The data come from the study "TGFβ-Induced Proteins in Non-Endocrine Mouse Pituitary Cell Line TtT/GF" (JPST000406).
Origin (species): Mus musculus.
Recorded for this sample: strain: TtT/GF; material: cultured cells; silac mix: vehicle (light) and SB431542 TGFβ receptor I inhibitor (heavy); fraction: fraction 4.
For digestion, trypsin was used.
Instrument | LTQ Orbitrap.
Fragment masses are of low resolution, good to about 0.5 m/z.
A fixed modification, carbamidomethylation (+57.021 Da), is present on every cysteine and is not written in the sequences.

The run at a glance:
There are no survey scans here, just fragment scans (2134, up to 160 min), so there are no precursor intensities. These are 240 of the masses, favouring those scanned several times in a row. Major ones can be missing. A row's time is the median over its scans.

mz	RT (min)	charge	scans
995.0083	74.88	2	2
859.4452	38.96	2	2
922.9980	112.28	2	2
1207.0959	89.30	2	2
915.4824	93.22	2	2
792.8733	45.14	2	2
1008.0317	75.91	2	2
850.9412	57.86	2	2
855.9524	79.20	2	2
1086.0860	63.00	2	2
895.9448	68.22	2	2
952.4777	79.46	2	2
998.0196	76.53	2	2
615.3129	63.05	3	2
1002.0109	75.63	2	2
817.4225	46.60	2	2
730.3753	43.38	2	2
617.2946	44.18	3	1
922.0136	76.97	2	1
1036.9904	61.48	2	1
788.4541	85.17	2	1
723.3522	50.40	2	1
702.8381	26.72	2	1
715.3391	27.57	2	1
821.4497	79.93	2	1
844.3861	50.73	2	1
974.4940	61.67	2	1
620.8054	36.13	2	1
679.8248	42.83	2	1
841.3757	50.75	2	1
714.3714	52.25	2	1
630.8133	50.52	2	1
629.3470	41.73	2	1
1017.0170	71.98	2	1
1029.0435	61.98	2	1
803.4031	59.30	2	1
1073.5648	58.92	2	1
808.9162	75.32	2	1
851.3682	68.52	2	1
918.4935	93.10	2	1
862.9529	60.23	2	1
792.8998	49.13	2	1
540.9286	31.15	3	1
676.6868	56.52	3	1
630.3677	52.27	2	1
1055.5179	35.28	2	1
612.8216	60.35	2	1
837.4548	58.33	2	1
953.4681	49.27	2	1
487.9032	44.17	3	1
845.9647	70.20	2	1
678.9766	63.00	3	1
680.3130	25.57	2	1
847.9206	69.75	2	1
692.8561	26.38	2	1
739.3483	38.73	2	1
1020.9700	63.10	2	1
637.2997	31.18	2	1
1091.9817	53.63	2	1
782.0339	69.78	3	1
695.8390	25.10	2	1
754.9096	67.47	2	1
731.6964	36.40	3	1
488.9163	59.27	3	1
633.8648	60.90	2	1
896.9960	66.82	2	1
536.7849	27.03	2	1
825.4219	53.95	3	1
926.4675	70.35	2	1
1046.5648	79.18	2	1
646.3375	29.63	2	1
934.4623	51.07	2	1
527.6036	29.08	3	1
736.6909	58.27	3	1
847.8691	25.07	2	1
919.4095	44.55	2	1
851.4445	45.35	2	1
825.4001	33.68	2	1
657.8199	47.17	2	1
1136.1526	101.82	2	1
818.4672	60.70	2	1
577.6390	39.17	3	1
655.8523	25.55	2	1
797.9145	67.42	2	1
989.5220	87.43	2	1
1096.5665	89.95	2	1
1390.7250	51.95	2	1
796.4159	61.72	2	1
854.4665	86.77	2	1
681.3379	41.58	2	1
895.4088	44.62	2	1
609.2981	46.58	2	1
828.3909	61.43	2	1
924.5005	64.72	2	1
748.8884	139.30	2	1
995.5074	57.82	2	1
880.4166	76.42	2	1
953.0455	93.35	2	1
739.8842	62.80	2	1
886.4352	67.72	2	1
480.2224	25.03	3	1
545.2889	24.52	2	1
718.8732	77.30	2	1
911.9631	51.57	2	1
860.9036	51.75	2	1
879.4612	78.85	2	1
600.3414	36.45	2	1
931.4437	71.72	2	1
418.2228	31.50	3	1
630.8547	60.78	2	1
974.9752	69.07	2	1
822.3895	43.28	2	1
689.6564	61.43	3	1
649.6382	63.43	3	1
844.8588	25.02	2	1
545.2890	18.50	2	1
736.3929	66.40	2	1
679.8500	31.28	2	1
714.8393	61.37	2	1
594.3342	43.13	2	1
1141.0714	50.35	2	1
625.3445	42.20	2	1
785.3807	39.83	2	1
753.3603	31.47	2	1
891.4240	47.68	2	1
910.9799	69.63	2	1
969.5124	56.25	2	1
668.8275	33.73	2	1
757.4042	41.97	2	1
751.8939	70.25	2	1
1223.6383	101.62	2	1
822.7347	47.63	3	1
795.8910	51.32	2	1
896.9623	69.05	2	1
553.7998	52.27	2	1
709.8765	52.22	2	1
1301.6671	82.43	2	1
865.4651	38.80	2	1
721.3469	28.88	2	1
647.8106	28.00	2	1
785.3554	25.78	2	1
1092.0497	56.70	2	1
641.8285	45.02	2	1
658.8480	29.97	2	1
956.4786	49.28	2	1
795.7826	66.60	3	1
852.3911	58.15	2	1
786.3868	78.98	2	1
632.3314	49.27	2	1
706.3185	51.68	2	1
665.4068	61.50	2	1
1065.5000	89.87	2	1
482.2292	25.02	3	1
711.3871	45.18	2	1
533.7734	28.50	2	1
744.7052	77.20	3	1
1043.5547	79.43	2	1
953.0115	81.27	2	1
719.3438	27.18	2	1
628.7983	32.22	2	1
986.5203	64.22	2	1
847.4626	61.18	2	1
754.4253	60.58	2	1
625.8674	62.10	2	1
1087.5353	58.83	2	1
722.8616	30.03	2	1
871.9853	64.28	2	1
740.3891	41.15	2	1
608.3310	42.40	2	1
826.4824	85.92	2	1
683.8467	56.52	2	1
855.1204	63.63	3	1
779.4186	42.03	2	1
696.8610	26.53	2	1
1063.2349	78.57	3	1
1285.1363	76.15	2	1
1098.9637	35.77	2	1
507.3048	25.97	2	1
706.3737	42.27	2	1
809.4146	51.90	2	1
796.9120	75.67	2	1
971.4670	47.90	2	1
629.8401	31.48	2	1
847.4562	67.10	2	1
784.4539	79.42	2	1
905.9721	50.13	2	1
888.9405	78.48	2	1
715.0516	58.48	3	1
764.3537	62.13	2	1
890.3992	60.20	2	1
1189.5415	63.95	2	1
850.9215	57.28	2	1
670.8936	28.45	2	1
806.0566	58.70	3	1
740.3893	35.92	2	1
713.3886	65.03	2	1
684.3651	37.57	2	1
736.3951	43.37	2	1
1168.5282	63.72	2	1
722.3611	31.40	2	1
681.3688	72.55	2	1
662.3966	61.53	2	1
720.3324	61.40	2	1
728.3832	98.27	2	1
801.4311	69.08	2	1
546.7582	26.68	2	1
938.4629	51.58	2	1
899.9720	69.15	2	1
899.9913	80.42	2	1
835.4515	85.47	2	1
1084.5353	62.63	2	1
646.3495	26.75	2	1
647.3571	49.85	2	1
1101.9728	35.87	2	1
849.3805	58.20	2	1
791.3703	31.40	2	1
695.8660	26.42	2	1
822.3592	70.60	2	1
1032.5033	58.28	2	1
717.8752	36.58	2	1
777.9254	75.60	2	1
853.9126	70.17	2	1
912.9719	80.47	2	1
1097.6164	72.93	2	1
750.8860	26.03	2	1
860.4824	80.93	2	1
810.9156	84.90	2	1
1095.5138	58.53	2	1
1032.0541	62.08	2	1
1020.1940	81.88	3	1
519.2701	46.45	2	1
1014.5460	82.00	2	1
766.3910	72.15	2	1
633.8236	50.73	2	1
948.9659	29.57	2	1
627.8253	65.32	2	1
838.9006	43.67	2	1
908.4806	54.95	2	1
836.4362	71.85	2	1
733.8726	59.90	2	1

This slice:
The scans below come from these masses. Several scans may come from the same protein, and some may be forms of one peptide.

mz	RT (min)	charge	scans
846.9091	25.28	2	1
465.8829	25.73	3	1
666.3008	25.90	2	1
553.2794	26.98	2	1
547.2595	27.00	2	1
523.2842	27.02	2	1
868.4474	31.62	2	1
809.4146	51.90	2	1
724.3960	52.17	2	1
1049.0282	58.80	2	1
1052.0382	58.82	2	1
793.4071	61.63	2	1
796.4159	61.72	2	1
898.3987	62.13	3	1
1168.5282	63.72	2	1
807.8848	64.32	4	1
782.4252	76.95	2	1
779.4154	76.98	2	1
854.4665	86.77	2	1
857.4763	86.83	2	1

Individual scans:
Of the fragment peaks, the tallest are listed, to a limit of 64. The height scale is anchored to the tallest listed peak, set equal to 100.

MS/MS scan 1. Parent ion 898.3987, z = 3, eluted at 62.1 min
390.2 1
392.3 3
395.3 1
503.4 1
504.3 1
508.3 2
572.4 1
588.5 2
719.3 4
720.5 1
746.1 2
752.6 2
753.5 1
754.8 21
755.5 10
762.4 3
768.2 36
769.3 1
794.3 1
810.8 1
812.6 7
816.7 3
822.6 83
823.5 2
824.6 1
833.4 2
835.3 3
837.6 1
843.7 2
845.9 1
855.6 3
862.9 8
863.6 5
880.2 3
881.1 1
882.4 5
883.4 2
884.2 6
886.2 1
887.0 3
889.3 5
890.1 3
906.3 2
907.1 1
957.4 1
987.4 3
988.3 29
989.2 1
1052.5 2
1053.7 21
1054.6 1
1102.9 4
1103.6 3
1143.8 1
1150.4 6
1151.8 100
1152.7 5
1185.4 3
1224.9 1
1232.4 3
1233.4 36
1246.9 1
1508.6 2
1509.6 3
Explained peaks:
392.3  b3
719.3  b6
720.5  b6 iso1
754.8  y12 2+
768.2  y19 3+
812.6  y13 2+
822.6  y20 3+
862.9  y14 2+
882.4  b7
883.4  b7 iso1
988.3  y16 2+
1052.5  b9-H2O
1053.7  y17 2+
1102.9  y18 2+
1151.8  y19 2+
1185.4  b10
1233.4  y20 2+
Ranking: {"VEYPVMYSTDPENGHMFNCIQR[+6.0201]": "90%"}
Protein: Glutathione S-transferase 3, mitochondrial (Mgst3, Q9CPU4)

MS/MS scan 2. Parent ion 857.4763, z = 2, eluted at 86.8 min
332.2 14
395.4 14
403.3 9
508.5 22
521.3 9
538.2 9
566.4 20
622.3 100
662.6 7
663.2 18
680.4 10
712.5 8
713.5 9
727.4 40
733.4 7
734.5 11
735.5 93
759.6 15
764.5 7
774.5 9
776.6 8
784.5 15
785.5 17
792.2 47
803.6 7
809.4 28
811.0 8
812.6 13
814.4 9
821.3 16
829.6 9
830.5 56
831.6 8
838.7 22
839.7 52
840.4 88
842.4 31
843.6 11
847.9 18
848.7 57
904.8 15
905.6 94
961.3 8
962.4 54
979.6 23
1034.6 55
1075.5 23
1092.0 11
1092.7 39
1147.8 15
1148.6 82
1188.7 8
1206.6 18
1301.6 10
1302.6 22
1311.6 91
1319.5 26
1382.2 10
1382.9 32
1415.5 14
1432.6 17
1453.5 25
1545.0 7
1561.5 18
Explained peaks:
332.2  b3
395.4  y3
403.3  b4
508.5  y4
538.2  a5
566.4  b5
622.3  y5
663.2  b6-NH3
680.4  b6
727.4  y13 2+
735.5  y6
809.4  b7
905.6  y8
961.3  b9-H2O
962.4  b9-NH3
979.6  b9
1034.6  y9
1075.5  b10-NH3
1092.7  b10
1148.6  y10
1188.7  b11-H2O
1206.6  b11
1301.6  b12-H2O
1302.6  b12-NH3
1311.6  y11
1319.5  b12
1382.9  y12
1432.6  b13
1545.0  b14-NH3
Ranking: {"LFAAYNEGIINLLEK[+6.0201]": "99%"}
Protein: Phosphatidylinositol-binding clathrin assembly protein (Picalm, Q7M6Y3)

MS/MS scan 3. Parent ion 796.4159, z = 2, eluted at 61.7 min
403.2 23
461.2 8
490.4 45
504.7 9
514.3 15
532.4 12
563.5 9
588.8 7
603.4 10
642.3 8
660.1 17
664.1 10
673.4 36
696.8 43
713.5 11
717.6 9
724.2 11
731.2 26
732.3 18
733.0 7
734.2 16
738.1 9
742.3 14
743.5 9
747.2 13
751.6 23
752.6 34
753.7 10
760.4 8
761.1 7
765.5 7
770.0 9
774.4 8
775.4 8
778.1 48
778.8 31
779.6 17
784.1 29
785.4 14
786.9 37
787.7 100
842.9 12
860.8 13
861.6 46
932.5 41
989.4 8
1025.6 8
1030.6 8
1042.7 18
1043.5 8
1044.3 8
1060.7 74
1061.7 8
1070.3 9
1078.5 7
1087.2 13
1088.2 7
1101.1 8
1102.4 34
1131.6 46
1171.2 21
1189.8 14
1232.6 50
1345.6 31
Explained peaks:
403.2  y3
461.2  b4
490.4  y4
514.3  b5-H2O
532.4  b5
603.4  y5
642.3  b6-H2O
673.4  y12 2+
713.5  b7-H2O
731.2  b7
738.1  y13-H2O 2+
747.2  y13 2+
787.7  precursor-H2O 2+
861.6  y7
932.5  y8
989.4  b9
1060.7  y9
1061.7  y9 iso1
1102.4  b10
1131.6  y10
1189.8  b11
1232.6  y11
1345.6  y12
Ranking: {"VFLTAQAEELSSYK[+6.0201]": "99%"}
Protein: Sorting nexin-7 (Snx7, Q9CY18)

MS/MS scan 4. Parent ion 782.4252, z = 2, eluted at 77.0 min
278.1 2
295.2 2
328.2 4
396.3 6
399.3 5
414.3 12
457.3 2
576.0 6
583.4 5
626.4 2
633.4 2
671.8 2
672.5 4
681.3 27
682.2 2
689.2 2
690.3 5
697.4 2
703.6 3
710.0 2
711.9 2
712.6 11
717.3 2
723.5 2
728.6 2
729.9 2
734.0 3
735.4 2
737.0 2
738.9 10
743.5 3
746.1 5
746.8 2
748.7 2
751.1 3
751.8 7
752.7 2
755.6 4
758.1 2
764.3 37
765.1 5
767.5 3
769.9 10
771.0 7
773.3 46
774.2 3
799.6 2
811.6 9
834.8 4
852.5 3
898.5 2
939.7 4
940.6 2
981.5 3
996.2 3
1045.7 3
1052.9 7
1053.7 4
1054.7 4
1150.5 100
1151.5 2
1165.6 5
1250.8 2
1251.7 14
Explained peaks:
295.2  b3-H2O
328.2  y2
396.3  b4-H2O
399.3  y3
414.3  b4
583.4  y5
681.3  y12-H2O 2+
712.6  y6
735.4  b7-H2O
738.9  y13 2+
773.3  precursor-H2O 2+
811.6  y7
852.5  b8
981.5  b9
1150.5  y10
1151.5  y10 iso1
1165.6  b11
1251.7  y11
Ranking: {"SPQTPELVEALAFR[+6.0201]": "99%"}
Protein: Constitutive coactivator of PPAR-gamma-like protein 1 (FAM120A, Q6A0A9)

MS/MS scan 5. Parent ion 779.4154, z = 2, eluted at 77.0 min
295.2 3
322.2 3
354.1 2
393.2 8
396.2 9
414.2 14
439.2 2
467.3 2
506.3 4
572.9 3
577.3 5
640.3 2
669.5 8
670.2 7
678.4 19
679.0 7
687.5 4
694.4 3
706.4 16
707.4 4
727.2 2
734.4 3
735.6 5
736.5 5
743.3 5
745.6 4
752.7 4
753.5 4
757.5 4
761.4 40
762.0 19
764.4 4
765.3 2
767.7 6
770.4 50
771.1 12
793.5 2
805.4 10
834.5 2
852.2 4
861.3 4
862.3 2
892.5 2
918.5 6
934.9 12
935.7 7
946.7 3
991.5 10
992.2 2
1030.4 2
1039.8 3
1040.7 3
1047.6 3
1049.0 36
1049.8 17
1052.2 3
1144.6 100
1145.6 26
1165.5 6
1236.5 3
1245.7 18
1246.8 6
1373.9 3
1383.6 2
Relative to scan 4, the neutral mass is about 6.02 Da lighter. Recurring here: that scan's b4 and b11. Moved by the same mass: scan 4's y2 to 322.2, y3 to 393.2, y5 to 577.3, y6 to 706.4, y7 to 805.4.
Explained peaks:
295.2  b3-H2O
322.2  y2
393.2  y3
396.2  b4-H2O
414.2  b4
506.3  y4
572.9  y10 2+
577.3  y5
640.3  b6
678.4  y12-H2O 2+
687.5  y12 2+
706.4  y6
707.4  y6 iso1
753.5  b7
770.4  precursor-H2O 2+
805.4  y7
834.5  b8-H2O
918.5  y8
1047.6  y9
1144.6  y10
1145.6  y10 iso1
1165.5  b11
1236.5  b12
1245.7  y11
1246.8  y11 iso1
1373.9  y12
1383.6  b13
Ranking: {"SPQTPELVEALAFR": "99%"}
Protein: Constitutive coactivator of PPAR-gamma-like protein 1 (FAM120A, Q6A0A9)

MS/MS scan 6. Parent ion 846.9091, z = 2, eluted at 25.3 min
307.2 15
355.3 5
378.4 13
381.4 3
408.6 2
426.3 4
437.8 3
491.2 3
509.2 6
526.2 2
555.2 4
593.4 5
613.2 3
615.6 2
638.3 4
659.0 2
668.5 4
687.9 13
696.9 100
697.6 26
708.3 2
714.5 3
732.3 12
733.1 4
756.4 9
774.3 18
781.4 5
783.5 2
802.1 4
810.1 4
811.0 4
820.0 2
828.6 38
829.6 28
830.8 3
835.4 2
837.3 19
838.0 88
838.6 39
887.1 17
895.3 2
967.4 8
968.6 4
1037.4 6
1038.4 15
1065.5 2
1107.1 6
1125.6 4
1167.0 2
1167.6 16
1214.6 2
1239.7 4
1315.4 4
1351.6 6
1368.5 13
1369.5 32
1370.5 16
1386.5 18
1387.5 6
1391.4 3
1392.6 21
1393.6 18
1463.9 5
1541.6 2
Explained peaks:
307.2  y3
378.4  y4
509.2  b6-NH3
526.2  b6
593.4  y6
638.3  b7-NH3
687.9  y15-H2O 2+
696.9  y15 2+
708.3  b8-H2O
732.3  y16 2+
781.4  y8
837.3  b9-H2O
838.0  precursor-H2O 2+
895.3  b10-NH3
967.4  y10
968.6  y10 iso1
1038.4  y11
1167.6  y12
1315.4  b14
1368.5  b15-H2O
1369.5  b15-NH3
1370.5  b15-NH3 iso1
1386.5  b15
1387.5  b15 iso1
1392.6  y15
1393.6  y15 iso1
Ranking: {"QTAPGAEAEGSTSQAPGK[+6.0201]": "99%"}
Protein: Alpha-taxilin (Txlna, Q6PAM1)

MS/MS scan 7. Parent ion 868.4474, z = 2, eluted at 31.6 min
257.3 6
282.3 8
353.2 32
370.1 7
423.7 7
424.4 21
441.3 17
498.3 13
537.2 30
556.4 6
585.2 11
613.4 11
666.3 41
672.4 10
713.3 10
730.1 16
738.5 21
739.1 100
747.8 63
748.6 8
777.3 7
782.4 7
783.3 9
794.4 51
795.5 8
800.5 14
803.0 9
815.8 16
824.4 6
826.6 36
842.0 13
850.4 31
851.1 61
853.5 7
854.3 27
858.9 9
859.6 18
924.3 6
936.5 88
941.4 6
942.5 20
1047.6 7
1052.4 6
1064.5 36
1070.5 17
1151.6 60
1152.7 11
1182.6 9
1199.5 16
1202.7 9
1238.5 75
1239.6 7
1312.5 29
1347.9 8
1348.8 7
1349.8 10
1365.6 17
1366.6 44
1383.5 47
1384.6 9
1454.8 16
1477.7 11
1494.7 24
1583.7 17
Explained peaks:
282.3  y2
353.2  y3
370.1  b3
498.3  b4
537.2  y5
585.2  b5
666.3  y6
672.4  b6
747.8  y14 2+
777.3  y7-NH3
782.4  b7-H2O
783.3  b7-NH3
794.4  y7
795.5  y7 iso1
800.5  b7
803.0  y15-H2O 2+
853.5  b8-H2O
854.3  b8-NH3
859.6  precursor-H2O 2+
924.3  b9-H2O
936.5  y9
942.5  b9
1047.6  y10-NH3
1052.4  b10-H2O
1064.5  y10
1070.5  b10
1151.6  y11
1152.7  y11 iso1
1199.5  b11
1238.5  y12
1239.6  y12 iso1
1312.5  b12
1365.6  b13-H2O
1366.6  y13
1383.5  b13
1384.6  b13 iso1
1454.8  b14
1477.7  y14-NH3
1494.7  y14
1583.7  b15
Ranking: {"LQQQSSQAAQELAAEK[+6.0201]": "99%"}
Protein: Early endosome antigen 1 (Eea1, Q8BL66)

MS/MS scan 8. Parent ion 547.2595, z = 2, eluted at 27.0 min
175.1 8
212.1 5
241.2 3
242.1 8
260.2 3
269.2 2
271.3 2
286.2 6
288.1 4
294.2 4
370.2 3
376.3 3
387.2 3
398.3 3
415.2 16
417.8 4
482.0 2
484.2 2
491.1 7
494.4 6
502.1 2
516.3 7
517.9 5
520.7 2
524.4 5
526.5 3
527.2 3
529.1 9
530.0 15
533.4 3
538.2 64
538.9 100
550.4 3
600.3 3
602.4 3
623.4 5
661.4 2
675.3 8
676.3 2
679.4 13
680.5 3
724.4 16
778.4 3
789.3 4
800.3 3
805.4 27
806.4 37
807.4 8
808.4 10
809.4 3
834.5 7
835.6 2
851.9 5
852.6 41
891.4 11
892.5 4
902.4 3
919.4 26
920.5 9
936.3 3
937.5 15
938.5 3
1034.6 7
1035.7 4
Explained peaks:
175.1  y1
269.2  b2-NH3
271.3  y2-NH3
286.2  b2
288.1  y2
387.2  a3
398.3  b3-NH3
415.2  b3
516.3  a4
527.2  b4-NH3
533.4  y4-NH3
538.2  precursor-H2O 2+
550.4  y4
661.4  y5-H2O
675.3  b5
676.3  b5 iso1
679.4  y5
680.5  y5 iso1
789.3  b6-NH3
806.4  b6
807.4  b6 iso1
808.4  y6
809.4  y6 iso1
891.4  a7
902.4  b7-NH3
919.4  b7
920.5  b7 iso1
937.5  y7
938.5  y7 iso1
Ranking: {"REEEMMIR": "99%"}
Protein: Splicing factor, proline- and glutamine-rich (Sfpq, Q8VIJ6)

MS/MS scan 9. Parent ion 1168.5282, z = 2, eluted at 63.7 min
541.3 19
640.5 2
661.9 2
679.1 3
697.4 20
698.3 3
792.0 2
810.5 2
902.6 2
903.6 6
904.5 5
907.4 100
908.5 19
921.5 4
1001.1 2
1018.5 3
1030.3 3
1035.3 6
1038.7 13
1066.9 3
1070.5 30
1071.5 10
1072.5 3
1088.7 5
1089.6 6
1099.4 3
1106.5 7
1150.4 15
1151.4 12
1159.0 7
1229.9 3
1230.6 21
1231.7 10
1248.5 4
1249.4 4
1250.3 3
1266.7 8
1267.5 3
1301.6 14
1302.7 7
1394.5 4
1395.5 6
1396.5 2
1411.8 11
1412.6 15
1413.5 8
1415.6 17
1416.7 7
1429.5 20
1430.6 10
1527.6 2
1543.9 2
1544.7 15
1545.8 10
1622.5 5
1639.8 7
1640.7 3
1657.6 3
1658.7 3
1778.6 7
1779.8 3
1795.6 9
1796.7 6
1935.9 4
Explained peaks:
541.3  y4
640.5  y5
697.4  y6
698.3  y6 iso1
810.5  y7
907.4  y8
908.5  y8 iso1
921.5  b8
1018.5  b9-NH3
1035.3  b9
1038.7  y18 2+
1070.5  y9
1071.5  y9 iso1
1088.7  b10-H2O
1089.6  b10-NH3
1106.5  b10
1230.6  y10
1231.7  y10 iso1
1248.5  b11-H2O
1249.4  b11-NH3
1250.3  b11-NH3 iso1
1266.7  b11
1267.5  b11 iso1
1301.6  y11
1302.7  y11 iso1
1412.6  b12-NH3
1413.5  b12-NH3 iso1
1415.6  y12
1416.7  y12 iso1
1429.5  b12
1430.6  b12 iso1
1527.6  y13-NH3
1544.7  y13
1545.8  y13 iso1
1657.6  y14
1658.7  y14 iso1
1795.6  b16
1796.7  b16 iso1
Ranking: {"IFSGCNIENACYPLGVCAER[+6.0201]": "99%"}
Protein: Cytidine deaminase (Cda, P56389)

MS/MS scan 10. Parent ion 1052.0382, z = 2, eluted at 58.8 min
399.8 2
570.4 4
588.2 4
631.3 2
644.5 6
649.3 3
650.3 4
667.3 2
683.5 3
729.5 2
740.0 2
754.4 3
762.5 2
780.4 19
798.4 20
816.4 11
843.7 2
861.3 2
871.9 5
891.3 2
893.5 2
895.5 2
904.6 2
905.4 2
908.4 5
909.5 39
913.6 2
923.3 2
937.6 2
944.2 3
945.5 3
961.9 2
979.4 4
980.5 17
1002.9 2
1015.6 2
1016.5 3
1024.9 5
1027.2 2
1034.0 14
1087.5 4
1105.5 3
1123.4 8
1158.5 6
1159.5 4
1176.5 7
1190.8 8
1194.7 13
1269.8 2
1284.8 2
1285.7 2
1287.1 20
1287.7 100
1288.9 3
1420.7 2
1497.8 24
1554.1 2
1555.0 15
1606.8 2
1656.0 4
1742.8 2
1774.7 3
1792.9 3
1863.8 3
Explained peaks:
588.2  b7-H2O
644.5  y13 2+
683.5  y7
798.4  b9-H2O
816.4  b9
871.9  y18 2+
895.5  b10-H2O
909.5  y9
913.6  b10
980.5  y10
1105.5  b12-H2O
1190.8  y12
1194.7  b13
1269.8  y13-H2O
1287.7  y13
1288.9  y13 iso1
1420.7  b15
1497.8  y15
1555.0  y16
1606.8  b17
1656.0  y17
1792.9  b19
Ranking: {"TGAMSTGPLPPLAPEGESVASK[+6.0201]": "99%"}
Protein: Latent-transforming growth factor beta-binding protein 3 (Ltbp3, Q61810)

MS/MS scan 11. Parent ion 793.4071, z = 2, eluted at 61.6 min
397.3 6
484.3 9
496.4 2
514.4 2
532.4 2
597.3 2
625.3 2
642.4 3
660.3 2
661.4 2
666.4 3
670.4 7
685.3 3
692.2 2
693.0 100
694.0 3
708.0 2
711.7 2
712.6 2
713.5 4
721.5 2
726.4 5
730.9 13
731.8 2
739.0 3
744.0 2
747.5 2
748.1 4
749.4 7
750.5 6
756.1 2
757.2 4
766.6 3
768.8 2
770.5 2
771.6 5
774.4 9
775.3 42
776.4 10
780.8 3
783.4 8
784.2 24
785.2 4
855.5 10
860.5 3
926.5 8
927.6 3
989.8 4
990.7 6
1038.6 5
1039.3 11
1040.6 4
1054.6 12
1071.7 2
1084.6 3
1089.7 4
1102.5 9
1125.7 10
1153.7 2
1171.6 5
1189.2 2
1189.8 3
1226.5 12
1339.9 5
Compared with scan 3, this peptide measures about 6.02 Da lighter. Recurring here: that scan's b5 and b11. Shifted by that mass: that scan's y3 to 397.3, y4 to 484.3, y5 to 597.3, y7 to 855.5, y8 to 926.5.
Explained peaks:
397.3  y3
484.3  y4
514.4  b5-H2O
532.4  b5
597.3  y5
642.4  b6-H2O
670.4  y12 2+
713.5  b7-H2O
726.4  y6
744.0  y13 2+
784.2  precursor-H2O 2+
855.5  y7
860.5  b8
926.5  y8
927.6  y8 iso1
1054.6  y9
1084.6  b10-H2O
1125.7  y10
1171.6  b11-H2O
1189.8  b11
1226.5  y11
Ranking: {"VFLTAQAEELSSYK": "99%"}
Protein: Sorting nexin-7 (Snx7, Q9CY18)

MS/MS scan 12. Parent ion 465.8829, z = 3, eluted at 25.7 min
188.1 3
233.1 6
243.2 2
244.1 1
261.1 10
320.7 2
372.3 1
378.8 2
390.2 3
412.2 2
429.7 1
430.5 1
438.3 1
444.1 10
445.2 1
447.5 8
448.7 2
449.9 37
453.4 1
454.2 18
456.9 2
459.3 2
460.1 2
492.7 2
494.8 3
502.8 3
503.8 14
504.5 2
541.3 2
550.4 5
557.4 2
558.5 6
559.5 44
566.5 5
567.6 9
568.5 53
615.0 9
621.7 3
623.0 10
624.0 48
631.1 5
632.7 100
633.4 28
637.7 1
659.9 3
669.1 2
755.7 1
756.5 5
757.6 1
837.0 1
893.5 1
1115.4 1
Explained peaks:
233.1  a2
261.1  b2
320.7  b5 2+
378.8  y6 2+
390.2  b3
412.2  y3
447.5  y7 2+
460.1  precursor-H2O 3+
494.8  y8-H2O 2+
503.8  y8 2+
558.5  b9 2+
559.5  y9-H2O 2+
568.5  y9 2+
624.0  y10-H2O 2+
632.7  y10 2+
756.5  y6
757.6  y6 iso1
893.5  y7
Ranking: {"MEELHSQEMQK[+6.0201]": "99%"}
Protein: Splicing factor, proline- and glutamine-rich (Sfpq, Q8VIJ6)

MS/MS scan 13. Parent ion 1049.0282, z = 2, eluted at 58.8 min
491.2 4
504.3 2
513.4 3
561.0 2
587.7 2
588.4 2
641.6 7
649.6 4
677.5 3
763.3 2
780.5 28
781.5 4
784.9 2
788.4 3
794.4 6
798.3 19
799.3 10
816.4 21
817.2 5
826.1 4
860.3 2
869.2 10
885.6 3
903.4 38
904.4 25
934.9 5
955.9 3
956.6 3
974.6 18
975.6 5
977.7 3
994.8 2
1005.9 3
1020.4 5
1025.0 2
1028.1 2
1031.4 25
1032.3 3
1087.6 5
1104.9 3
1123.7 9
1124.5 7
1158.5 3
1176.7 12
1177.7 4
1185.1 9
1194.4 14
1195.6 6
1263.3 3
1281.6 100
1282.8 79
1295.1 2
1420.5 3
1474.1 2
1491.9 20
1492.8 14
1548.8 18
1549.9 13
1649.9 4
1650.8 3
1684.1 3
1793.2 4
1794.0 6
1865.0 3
Compared with scan 10, the neutral mass is about 6.02 Da lighter. Shared peaks include scan 10's b9, b13 and b15. Moved by the same mass, divided by the ion's charge: scan 10's y7 to 677.5, y9 to 903.4, y10 to 974.6, y13 to 1281.6, y13 2+ to 641.6.
Explained peaks:
491.2  y5
588.4  b7-H2O
641.6  y13 2+
677.5  y7
798.3  b9-H2O
799.3  b9-H2O iso1
816.4  b9
817.2  b9 iso1
869.2  y18 2+
903.4  y9
904.4  y9 iso1
974.6  y10
975.6  y10 iso1
1087.6  y11
1123.7  b12
1124.5  b12 iso1
1176.7  b13-H2O
1177.7  b13-H2O iso1
1194.4  b13
1195.6  b13 iso1
1281.6  y13
1282.8  y13 iso1
1420.5  b15
1491.9  y15
1492.8  y15 iso1
1548.8  y16
1549.9  y16 iso1
1649.9  y17
1650.8  y17 iso1
Ranking: {"TGAMSTGPLPPLAPEGESVASK": "99%"}
Protein: Latent-transforming growth factor beta-binding protein 3 (Ltbp3, Q61810)

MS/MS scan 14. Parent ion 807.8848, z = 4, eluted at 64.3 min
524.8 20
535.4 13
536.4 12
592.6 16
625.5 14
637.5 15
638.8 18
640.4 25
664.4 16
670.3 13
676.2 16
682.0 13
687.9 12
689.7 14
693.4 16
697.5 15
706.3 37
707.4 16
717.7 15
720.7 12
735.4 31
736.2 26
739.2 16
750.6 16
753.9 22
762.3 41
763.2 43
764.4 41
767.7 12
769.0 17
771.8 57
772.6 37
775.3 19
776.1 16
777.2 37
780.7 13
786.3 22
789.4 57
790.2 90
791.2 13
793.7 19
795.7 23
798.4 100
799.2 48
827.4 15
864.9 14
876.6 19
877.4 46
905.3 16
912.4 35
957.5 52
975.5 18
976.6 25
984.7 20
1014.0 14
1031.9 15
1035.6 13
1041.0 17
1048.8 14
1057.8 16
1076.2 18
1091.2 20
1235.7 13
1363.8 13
Explained peaks:
524.8  y10 2+
637.5  y6
640.4  y12 2+
697.5  y13 2+
777.2  y14 2+
790.2  b6
791.2  b6 iso1
798.4  b20 3+
877.4  y16 2+
905.3  b7
957.5  y17 2+
975.5  b16 2+
1014.0  y18 2+
1057.8  y19 2+
1091.2  b18 2+
Ranking: {"YNDFLHDPLSLCEACNPK[+6.0201]PNAENAISAR[+6.0201]": "90%"}
Protein: Putative phospholipase B-like 2 (Plbd2, Q3TCN2)

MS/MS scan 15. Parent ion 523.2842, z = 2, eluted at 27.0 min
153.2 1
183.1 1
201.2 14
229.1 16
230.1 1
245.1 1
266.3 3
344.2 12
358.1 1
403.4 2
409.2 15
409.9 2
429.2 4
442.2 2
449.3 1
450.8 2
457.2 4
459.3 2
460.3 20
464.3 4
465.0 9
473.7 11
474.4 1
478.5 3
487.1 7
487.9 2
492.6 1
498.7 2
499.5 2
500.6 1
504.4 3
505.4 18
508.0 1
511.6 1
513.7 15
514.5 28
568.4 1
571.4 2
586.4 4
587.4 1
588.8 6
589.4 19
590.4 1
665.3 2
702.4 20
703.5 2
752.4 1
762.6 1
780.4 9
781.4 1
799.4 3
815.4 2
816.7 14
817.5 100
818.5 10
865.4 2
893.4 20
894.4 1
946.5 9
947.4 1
Explained peaks:
201.2  a2
229.1  b2
266.3  y2
344.2  b3
409.2  y7 2+
429.2  a4
457.2  b4
460.3  y4
465.0  y8-H2O 2+
473.7  y8 2+
514.5  precursor-H2O 2+
586.4  b5
587.4  b5 iso1
589.4  y5
590.4  y5 iso1
702.4  y6
703.5  y6 iso1
780.4  b7
781.4  b7 iso1
799.4  y7-H2O
817.5  y7
818.5  y7 iso1
893.4  b8
894.4  b8 iso1
946.5  y8
947.4  y8 iso1
Ranking: {"VEDLEGHIK[+6.0201]": "99%"}
Protein: Early endosome antigen 1 (Eea1, Q8BL66)

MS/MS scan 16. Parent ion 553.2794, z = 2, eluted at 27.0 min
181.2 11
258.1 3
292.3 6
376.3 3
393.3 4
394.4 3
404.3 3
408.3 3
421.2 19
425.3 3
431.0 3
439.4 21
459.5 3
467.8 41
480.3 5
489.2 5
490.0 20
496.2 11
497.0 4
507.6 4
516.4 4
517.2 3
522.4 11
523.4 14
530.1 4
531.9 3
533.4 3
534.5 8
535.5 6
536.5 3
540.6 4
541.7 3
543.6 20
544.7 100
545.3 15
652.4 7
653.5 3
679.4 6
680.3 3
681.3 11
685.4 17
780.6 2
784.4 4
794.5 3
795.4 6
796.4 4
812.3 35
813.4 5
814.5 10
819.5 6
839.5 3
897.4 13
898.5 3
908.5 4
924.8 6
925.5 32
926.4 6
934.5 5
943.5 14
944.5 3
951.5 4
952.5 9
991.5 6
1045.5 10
Explained peaks:
181.2  y1
292.3  b2
393.3  a3
404.3  b3-NH3
421.2  b3
425.3  y3
544.7  precursor-H2O 2+
681.3  b5
685.4  y5
784.4  a6
795.4  b6-NH3
812.3  b6
813.4  b6 iso1
814.5  y6
925.5  b7
943.5  y7
944.5  y7 iso1
Ranking: {"R[+6.0201]EEEMMIR[+6.0201]": "99%"}
Protein: Splicing factor, proline- and glutamine-rich (Sfpq, Q8VIJ6)

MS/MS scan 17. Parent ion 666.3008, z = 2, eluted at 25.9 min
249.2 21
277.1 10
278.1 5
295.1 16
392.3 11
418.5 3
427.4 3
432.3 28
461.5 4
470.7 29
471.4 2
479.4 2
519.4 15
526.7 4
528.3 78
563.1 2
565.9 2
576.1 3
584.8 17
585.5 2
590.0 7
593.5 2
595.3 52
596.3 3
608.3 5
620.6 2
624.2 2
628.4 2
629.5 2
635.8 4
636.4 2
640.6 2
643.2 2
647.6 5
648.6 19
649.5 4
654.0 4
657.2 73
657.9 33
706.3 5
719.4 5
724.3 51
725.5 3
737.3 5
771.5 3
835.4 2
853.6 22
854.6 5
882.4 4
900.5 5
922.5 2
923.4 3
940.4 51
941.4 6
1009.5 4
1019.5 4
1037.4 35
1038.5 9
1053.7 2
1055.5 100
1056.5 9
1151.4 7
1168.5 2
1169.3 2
Explained peaks:
249.2  a2
277.1  b2
295.1  y2
392.3  b3
427.4  y6 2+
432.3  y3
470.7  y7 2+
519.4  b8 2+ or y8-H2O 2+
528.3  y8 2+
584.8  y9 2+
595.3  y4
596.3  y4 iso1
608.3  b5
657.2  precursor-H2O 2+
706.3  y5-H2O
719.4  b6-H2O
724.3  y5
725.5  y5 iso1
737.3  b6
835.4  y6-H2O
853.6  y6
854.6  y6 iso1
882.4  b7-H2O
900.5  b7
922.5  y7-H2O
923.4  y7-NH3
940.4  y7
941.4  y7 iso1
1019.5  b8-H2O
1037.4  b8
1038.5  b8 iso1
1055.5  y8
1056.5  y8 iso1
1151.4  b9
1168.5  y9
Ranking: {"YLDSEEYHNR[+6.0201]": "99%"}
Protein: Small ribosomal subunit protein mS40 (Mrps18b, Q99N84)

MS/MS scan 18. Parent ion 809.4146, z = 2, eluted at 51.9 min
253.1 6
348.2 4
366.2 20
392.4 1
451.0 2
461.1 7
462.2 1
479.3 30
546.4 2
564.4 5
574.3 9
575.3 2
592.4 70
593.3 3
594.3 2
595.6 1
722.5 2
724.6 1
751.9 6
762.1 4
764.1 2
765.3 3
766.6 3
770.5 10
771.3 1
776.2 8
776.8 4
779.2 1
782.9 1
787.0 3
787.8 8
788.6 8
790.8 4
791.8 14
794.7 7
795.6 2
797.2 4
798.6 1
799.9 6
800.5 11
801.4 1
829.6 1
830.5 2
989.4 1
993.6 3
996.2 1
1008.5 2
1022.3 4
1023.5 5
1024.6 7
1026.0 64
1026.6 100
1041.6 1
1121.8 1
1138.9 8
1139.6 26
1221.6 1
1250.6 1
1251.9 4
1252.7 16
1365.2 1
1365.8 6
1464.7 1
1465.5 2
Explained peaks:
253.1  b2
348.2  b3-H2O
366.2  b3
479.3  b4
564.4  a5
574.3  b5-H2O
575.3  b5-H2O iso1
592.4  b5
593.3  b5 iso1
751.9  y13 2+
770.5  b7-H2O
771.3  b7-H2O iso1
788.6  b7
800.5  precursor-H2O 2+
830.5  y7
1008.5  y9-H2O
1026.6  y9
1139.6  y10
1252.7  y11
1365.8  y12
Ranking: {"DHLLIPVSNSEMEK[+6.0201]": "99%"}
Protein: N(G),N(G)-dimethylarginine dimethylaminohydrolase 1 (Ddah1, Q9CWS0)

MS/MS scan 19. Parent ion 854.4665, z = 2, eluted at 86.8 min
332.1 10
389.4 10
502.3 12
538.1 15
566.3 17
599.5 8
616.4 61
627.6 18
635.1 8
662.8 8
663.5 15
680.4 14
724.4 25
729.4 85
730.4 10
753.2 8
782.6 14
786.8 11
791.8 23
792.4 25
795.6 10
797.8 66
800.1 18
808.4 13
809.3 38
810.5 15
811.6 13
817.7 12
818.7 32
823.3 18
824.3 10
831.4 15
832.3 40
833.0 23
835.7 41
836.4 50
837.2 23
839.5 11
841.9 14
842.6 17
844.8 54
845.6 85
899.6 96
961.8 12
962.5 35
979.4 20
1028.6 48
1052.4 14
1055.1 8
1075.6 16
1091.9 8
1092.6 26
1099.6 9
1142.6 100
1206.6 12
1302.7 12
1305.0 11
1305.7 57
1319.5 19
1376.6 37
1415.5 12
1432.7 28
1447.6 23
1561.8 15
Against scan 2, the neutral mass is about 6.02 Da lighter. Shared peaks include scan 2's b3, b5, b6, b7, b9, b10, b11 and b13. Moved by the same mass: scan 2's y4 to 502.3, y5 to 616.4, y6 to 729.4, y8 to 899.6, y9 to 1028.6.
Explained peaks:
332.1  b3
502.3  y4
566.3  b5
616.4  y5
680.4  b6
724.4  y13 2+
729.4  y6
730.4  y6 iso1
797.8  y14 2+
809.3  b7
810.5  b7 iso1
842.6  y7
845.6  precursor-H2O 2+
899.6  y8
979.4  b9
1028.6  y9
1075.6  b10-NH3
1092.6  b10
1142.6  y10
1206.6  b11
1302.7  b12-NH3
1305.7  y11
1376.6  y12
1432.7  b13
1447.6  y13
1561.8  b14
Ranking: {"LFAAYNEGIINLLEK": "99%"}
Protein: Phosphatidylinositol-binding clathrin assembly protein (Picalm, Q7M6Y3)

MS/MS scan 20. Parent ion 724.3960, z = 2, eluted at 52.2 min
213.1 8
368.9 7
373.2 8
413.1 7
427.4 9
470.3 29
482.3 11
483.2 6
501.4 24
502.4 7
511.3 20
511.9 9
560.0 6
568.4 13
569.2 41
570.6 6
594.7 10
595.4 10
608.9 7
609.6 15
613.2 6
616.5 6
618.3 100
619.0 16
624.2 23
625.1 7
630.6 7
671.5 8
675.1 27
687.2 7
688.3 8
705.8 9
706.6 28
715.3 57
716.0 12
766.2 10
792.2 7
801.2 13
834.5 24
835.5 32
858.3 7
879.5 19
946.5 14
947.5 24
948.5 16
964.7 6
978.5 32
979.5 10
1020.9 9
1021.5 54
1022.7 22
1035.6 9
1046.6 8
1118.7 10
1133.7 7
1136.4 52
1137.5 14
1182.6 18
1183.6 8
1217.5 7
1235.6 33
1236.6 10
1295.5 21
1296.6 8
Explained peaks:
213.1  b2
413.1  y3
427.4  b4
470.3  y4
511.3  y9 2+
560.0  y10-H2O 2+
569.2  y5 or y10 2+
595.4  b6-H2O
613.2  b6
618.3  y11 2+
675.1  y12 2+
706.6  y6
715.3  precursor-H2O 2+
835.5  y7
879.5  b8
946.5  y8-H2O
947.5  y8-NH3
948.5  y8-NH3 iso1
964.7  y8
978.5  b9
979.5  b9 iso1
1021.5  y9
1022.7  y9 iso1
1035.6  b10
1136.4  y10
1137.5  y10 iso1
1182.6  b11
1183.6  b11 iso1
1217.5  y11-H2O
1235.6  y11
1236.6  y11 iso1
1295.5  b12
1296.6  b12 iso1
Ranking: {"VLVDGEEHVGFLK[+6.0201]": "99%"}
Protein: Endoplasmic reticulum membrane protein complex subunit 7 (Emc7, Q9EP72)

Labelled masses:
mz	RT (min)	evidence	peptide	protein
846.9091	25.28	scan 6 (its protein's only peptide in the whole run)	QTAPGAEAEGSTSQAPGK[+6.0201]	Txlna (rests on one peptide)
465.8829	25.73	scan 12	MEELHSQEMQK[+6.0201]	Sfpq
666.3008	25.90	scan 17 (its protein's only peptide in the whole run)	YLDSEEYHNR[+6.0201]	Mrps18b (rests on one peptide)
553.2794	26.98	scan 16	R[+6.0201]EEEMMIR[+6.0201]	Sfpq
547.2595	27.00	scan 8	REEEMMIR	Sfpq
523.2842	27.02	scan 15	VEDLEGHIK[+6.0201]	Eea1
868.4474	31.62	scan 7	LQQQSSQAAQELAAEK[+6.0201]	Eea1
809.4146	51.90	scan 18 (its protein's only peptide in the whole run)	DHLLIPVSNSEMEK[+6.0201]	Ddah1 (rests on one peptide)
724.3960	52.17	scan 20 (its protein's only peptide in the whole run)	VLVDGEEHVGFLK[+6.0201]	Emc7 (rests on one peptide)
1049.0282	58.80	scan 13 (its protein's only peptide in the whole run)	TGAMSTGPLPPLAPEGESVASK	Ltbp3 (rests on one peptide)
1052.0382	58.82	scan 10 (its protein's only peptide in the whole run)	TGAMSTGPLPPLAPEGESVASK[+6.0201]	Ltbp3 (rests on one peptide)
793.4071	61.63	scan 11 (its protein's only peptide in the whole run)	VFLTAQAEELSSYK	Snx7 (rests on one peptide)
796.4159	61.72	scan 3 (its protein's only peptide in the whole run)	VFLTAQAEELSSYK[+6.0201]	Snx7 (rests on one peptide)
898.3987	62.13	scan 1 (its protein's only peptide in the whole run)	VEYPVMYSTDPENGHMFNCIQR[+6.0201]	Mgst3 (rests on one peptide)
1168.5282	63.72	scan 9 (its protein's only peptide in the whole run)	IFSGCNIENACYPLGVCAER[+6.0201]	Cda (rests on one peptide)
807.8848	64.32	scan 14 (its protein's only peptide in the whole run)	YNDFLHDPLSLCEACNPK[+6.0201]PNAENAISAR[+6.0201]	Plbd2 (rests on one peptide)
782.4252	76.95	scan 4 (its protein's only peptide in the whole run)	SPQTPELVEALAFR[+6.0201]	FAM120A (rests on one peptide)
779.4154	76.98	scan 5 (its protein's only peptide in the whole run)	SPQTPELVEALAFR	FAM120A (rests on one peptide)
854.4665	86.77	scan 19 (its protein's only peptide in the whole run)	LFAAYNEGIINLLEK	Picalm (rests on one peptide)
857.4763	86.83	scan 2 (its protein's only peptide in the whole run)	LFAAYNEGIINLLEK[+6.0201]	Picalm (rests on one peptide)

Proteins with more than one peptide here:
- Scans 7 and 15: 2 peptides of Early endosome antigen 1 (Eea1, Q8BL66). These scans cover residues 725-733 and 996-1011 of its 1411 residues.
- Scans 8, 12 and 16: 2 peptides of Splicing factor, proline- and glutamine-rich (Sfpq, Q8VIJ6). These scans cover residues 541-551 and 566-573 of its 699 residues.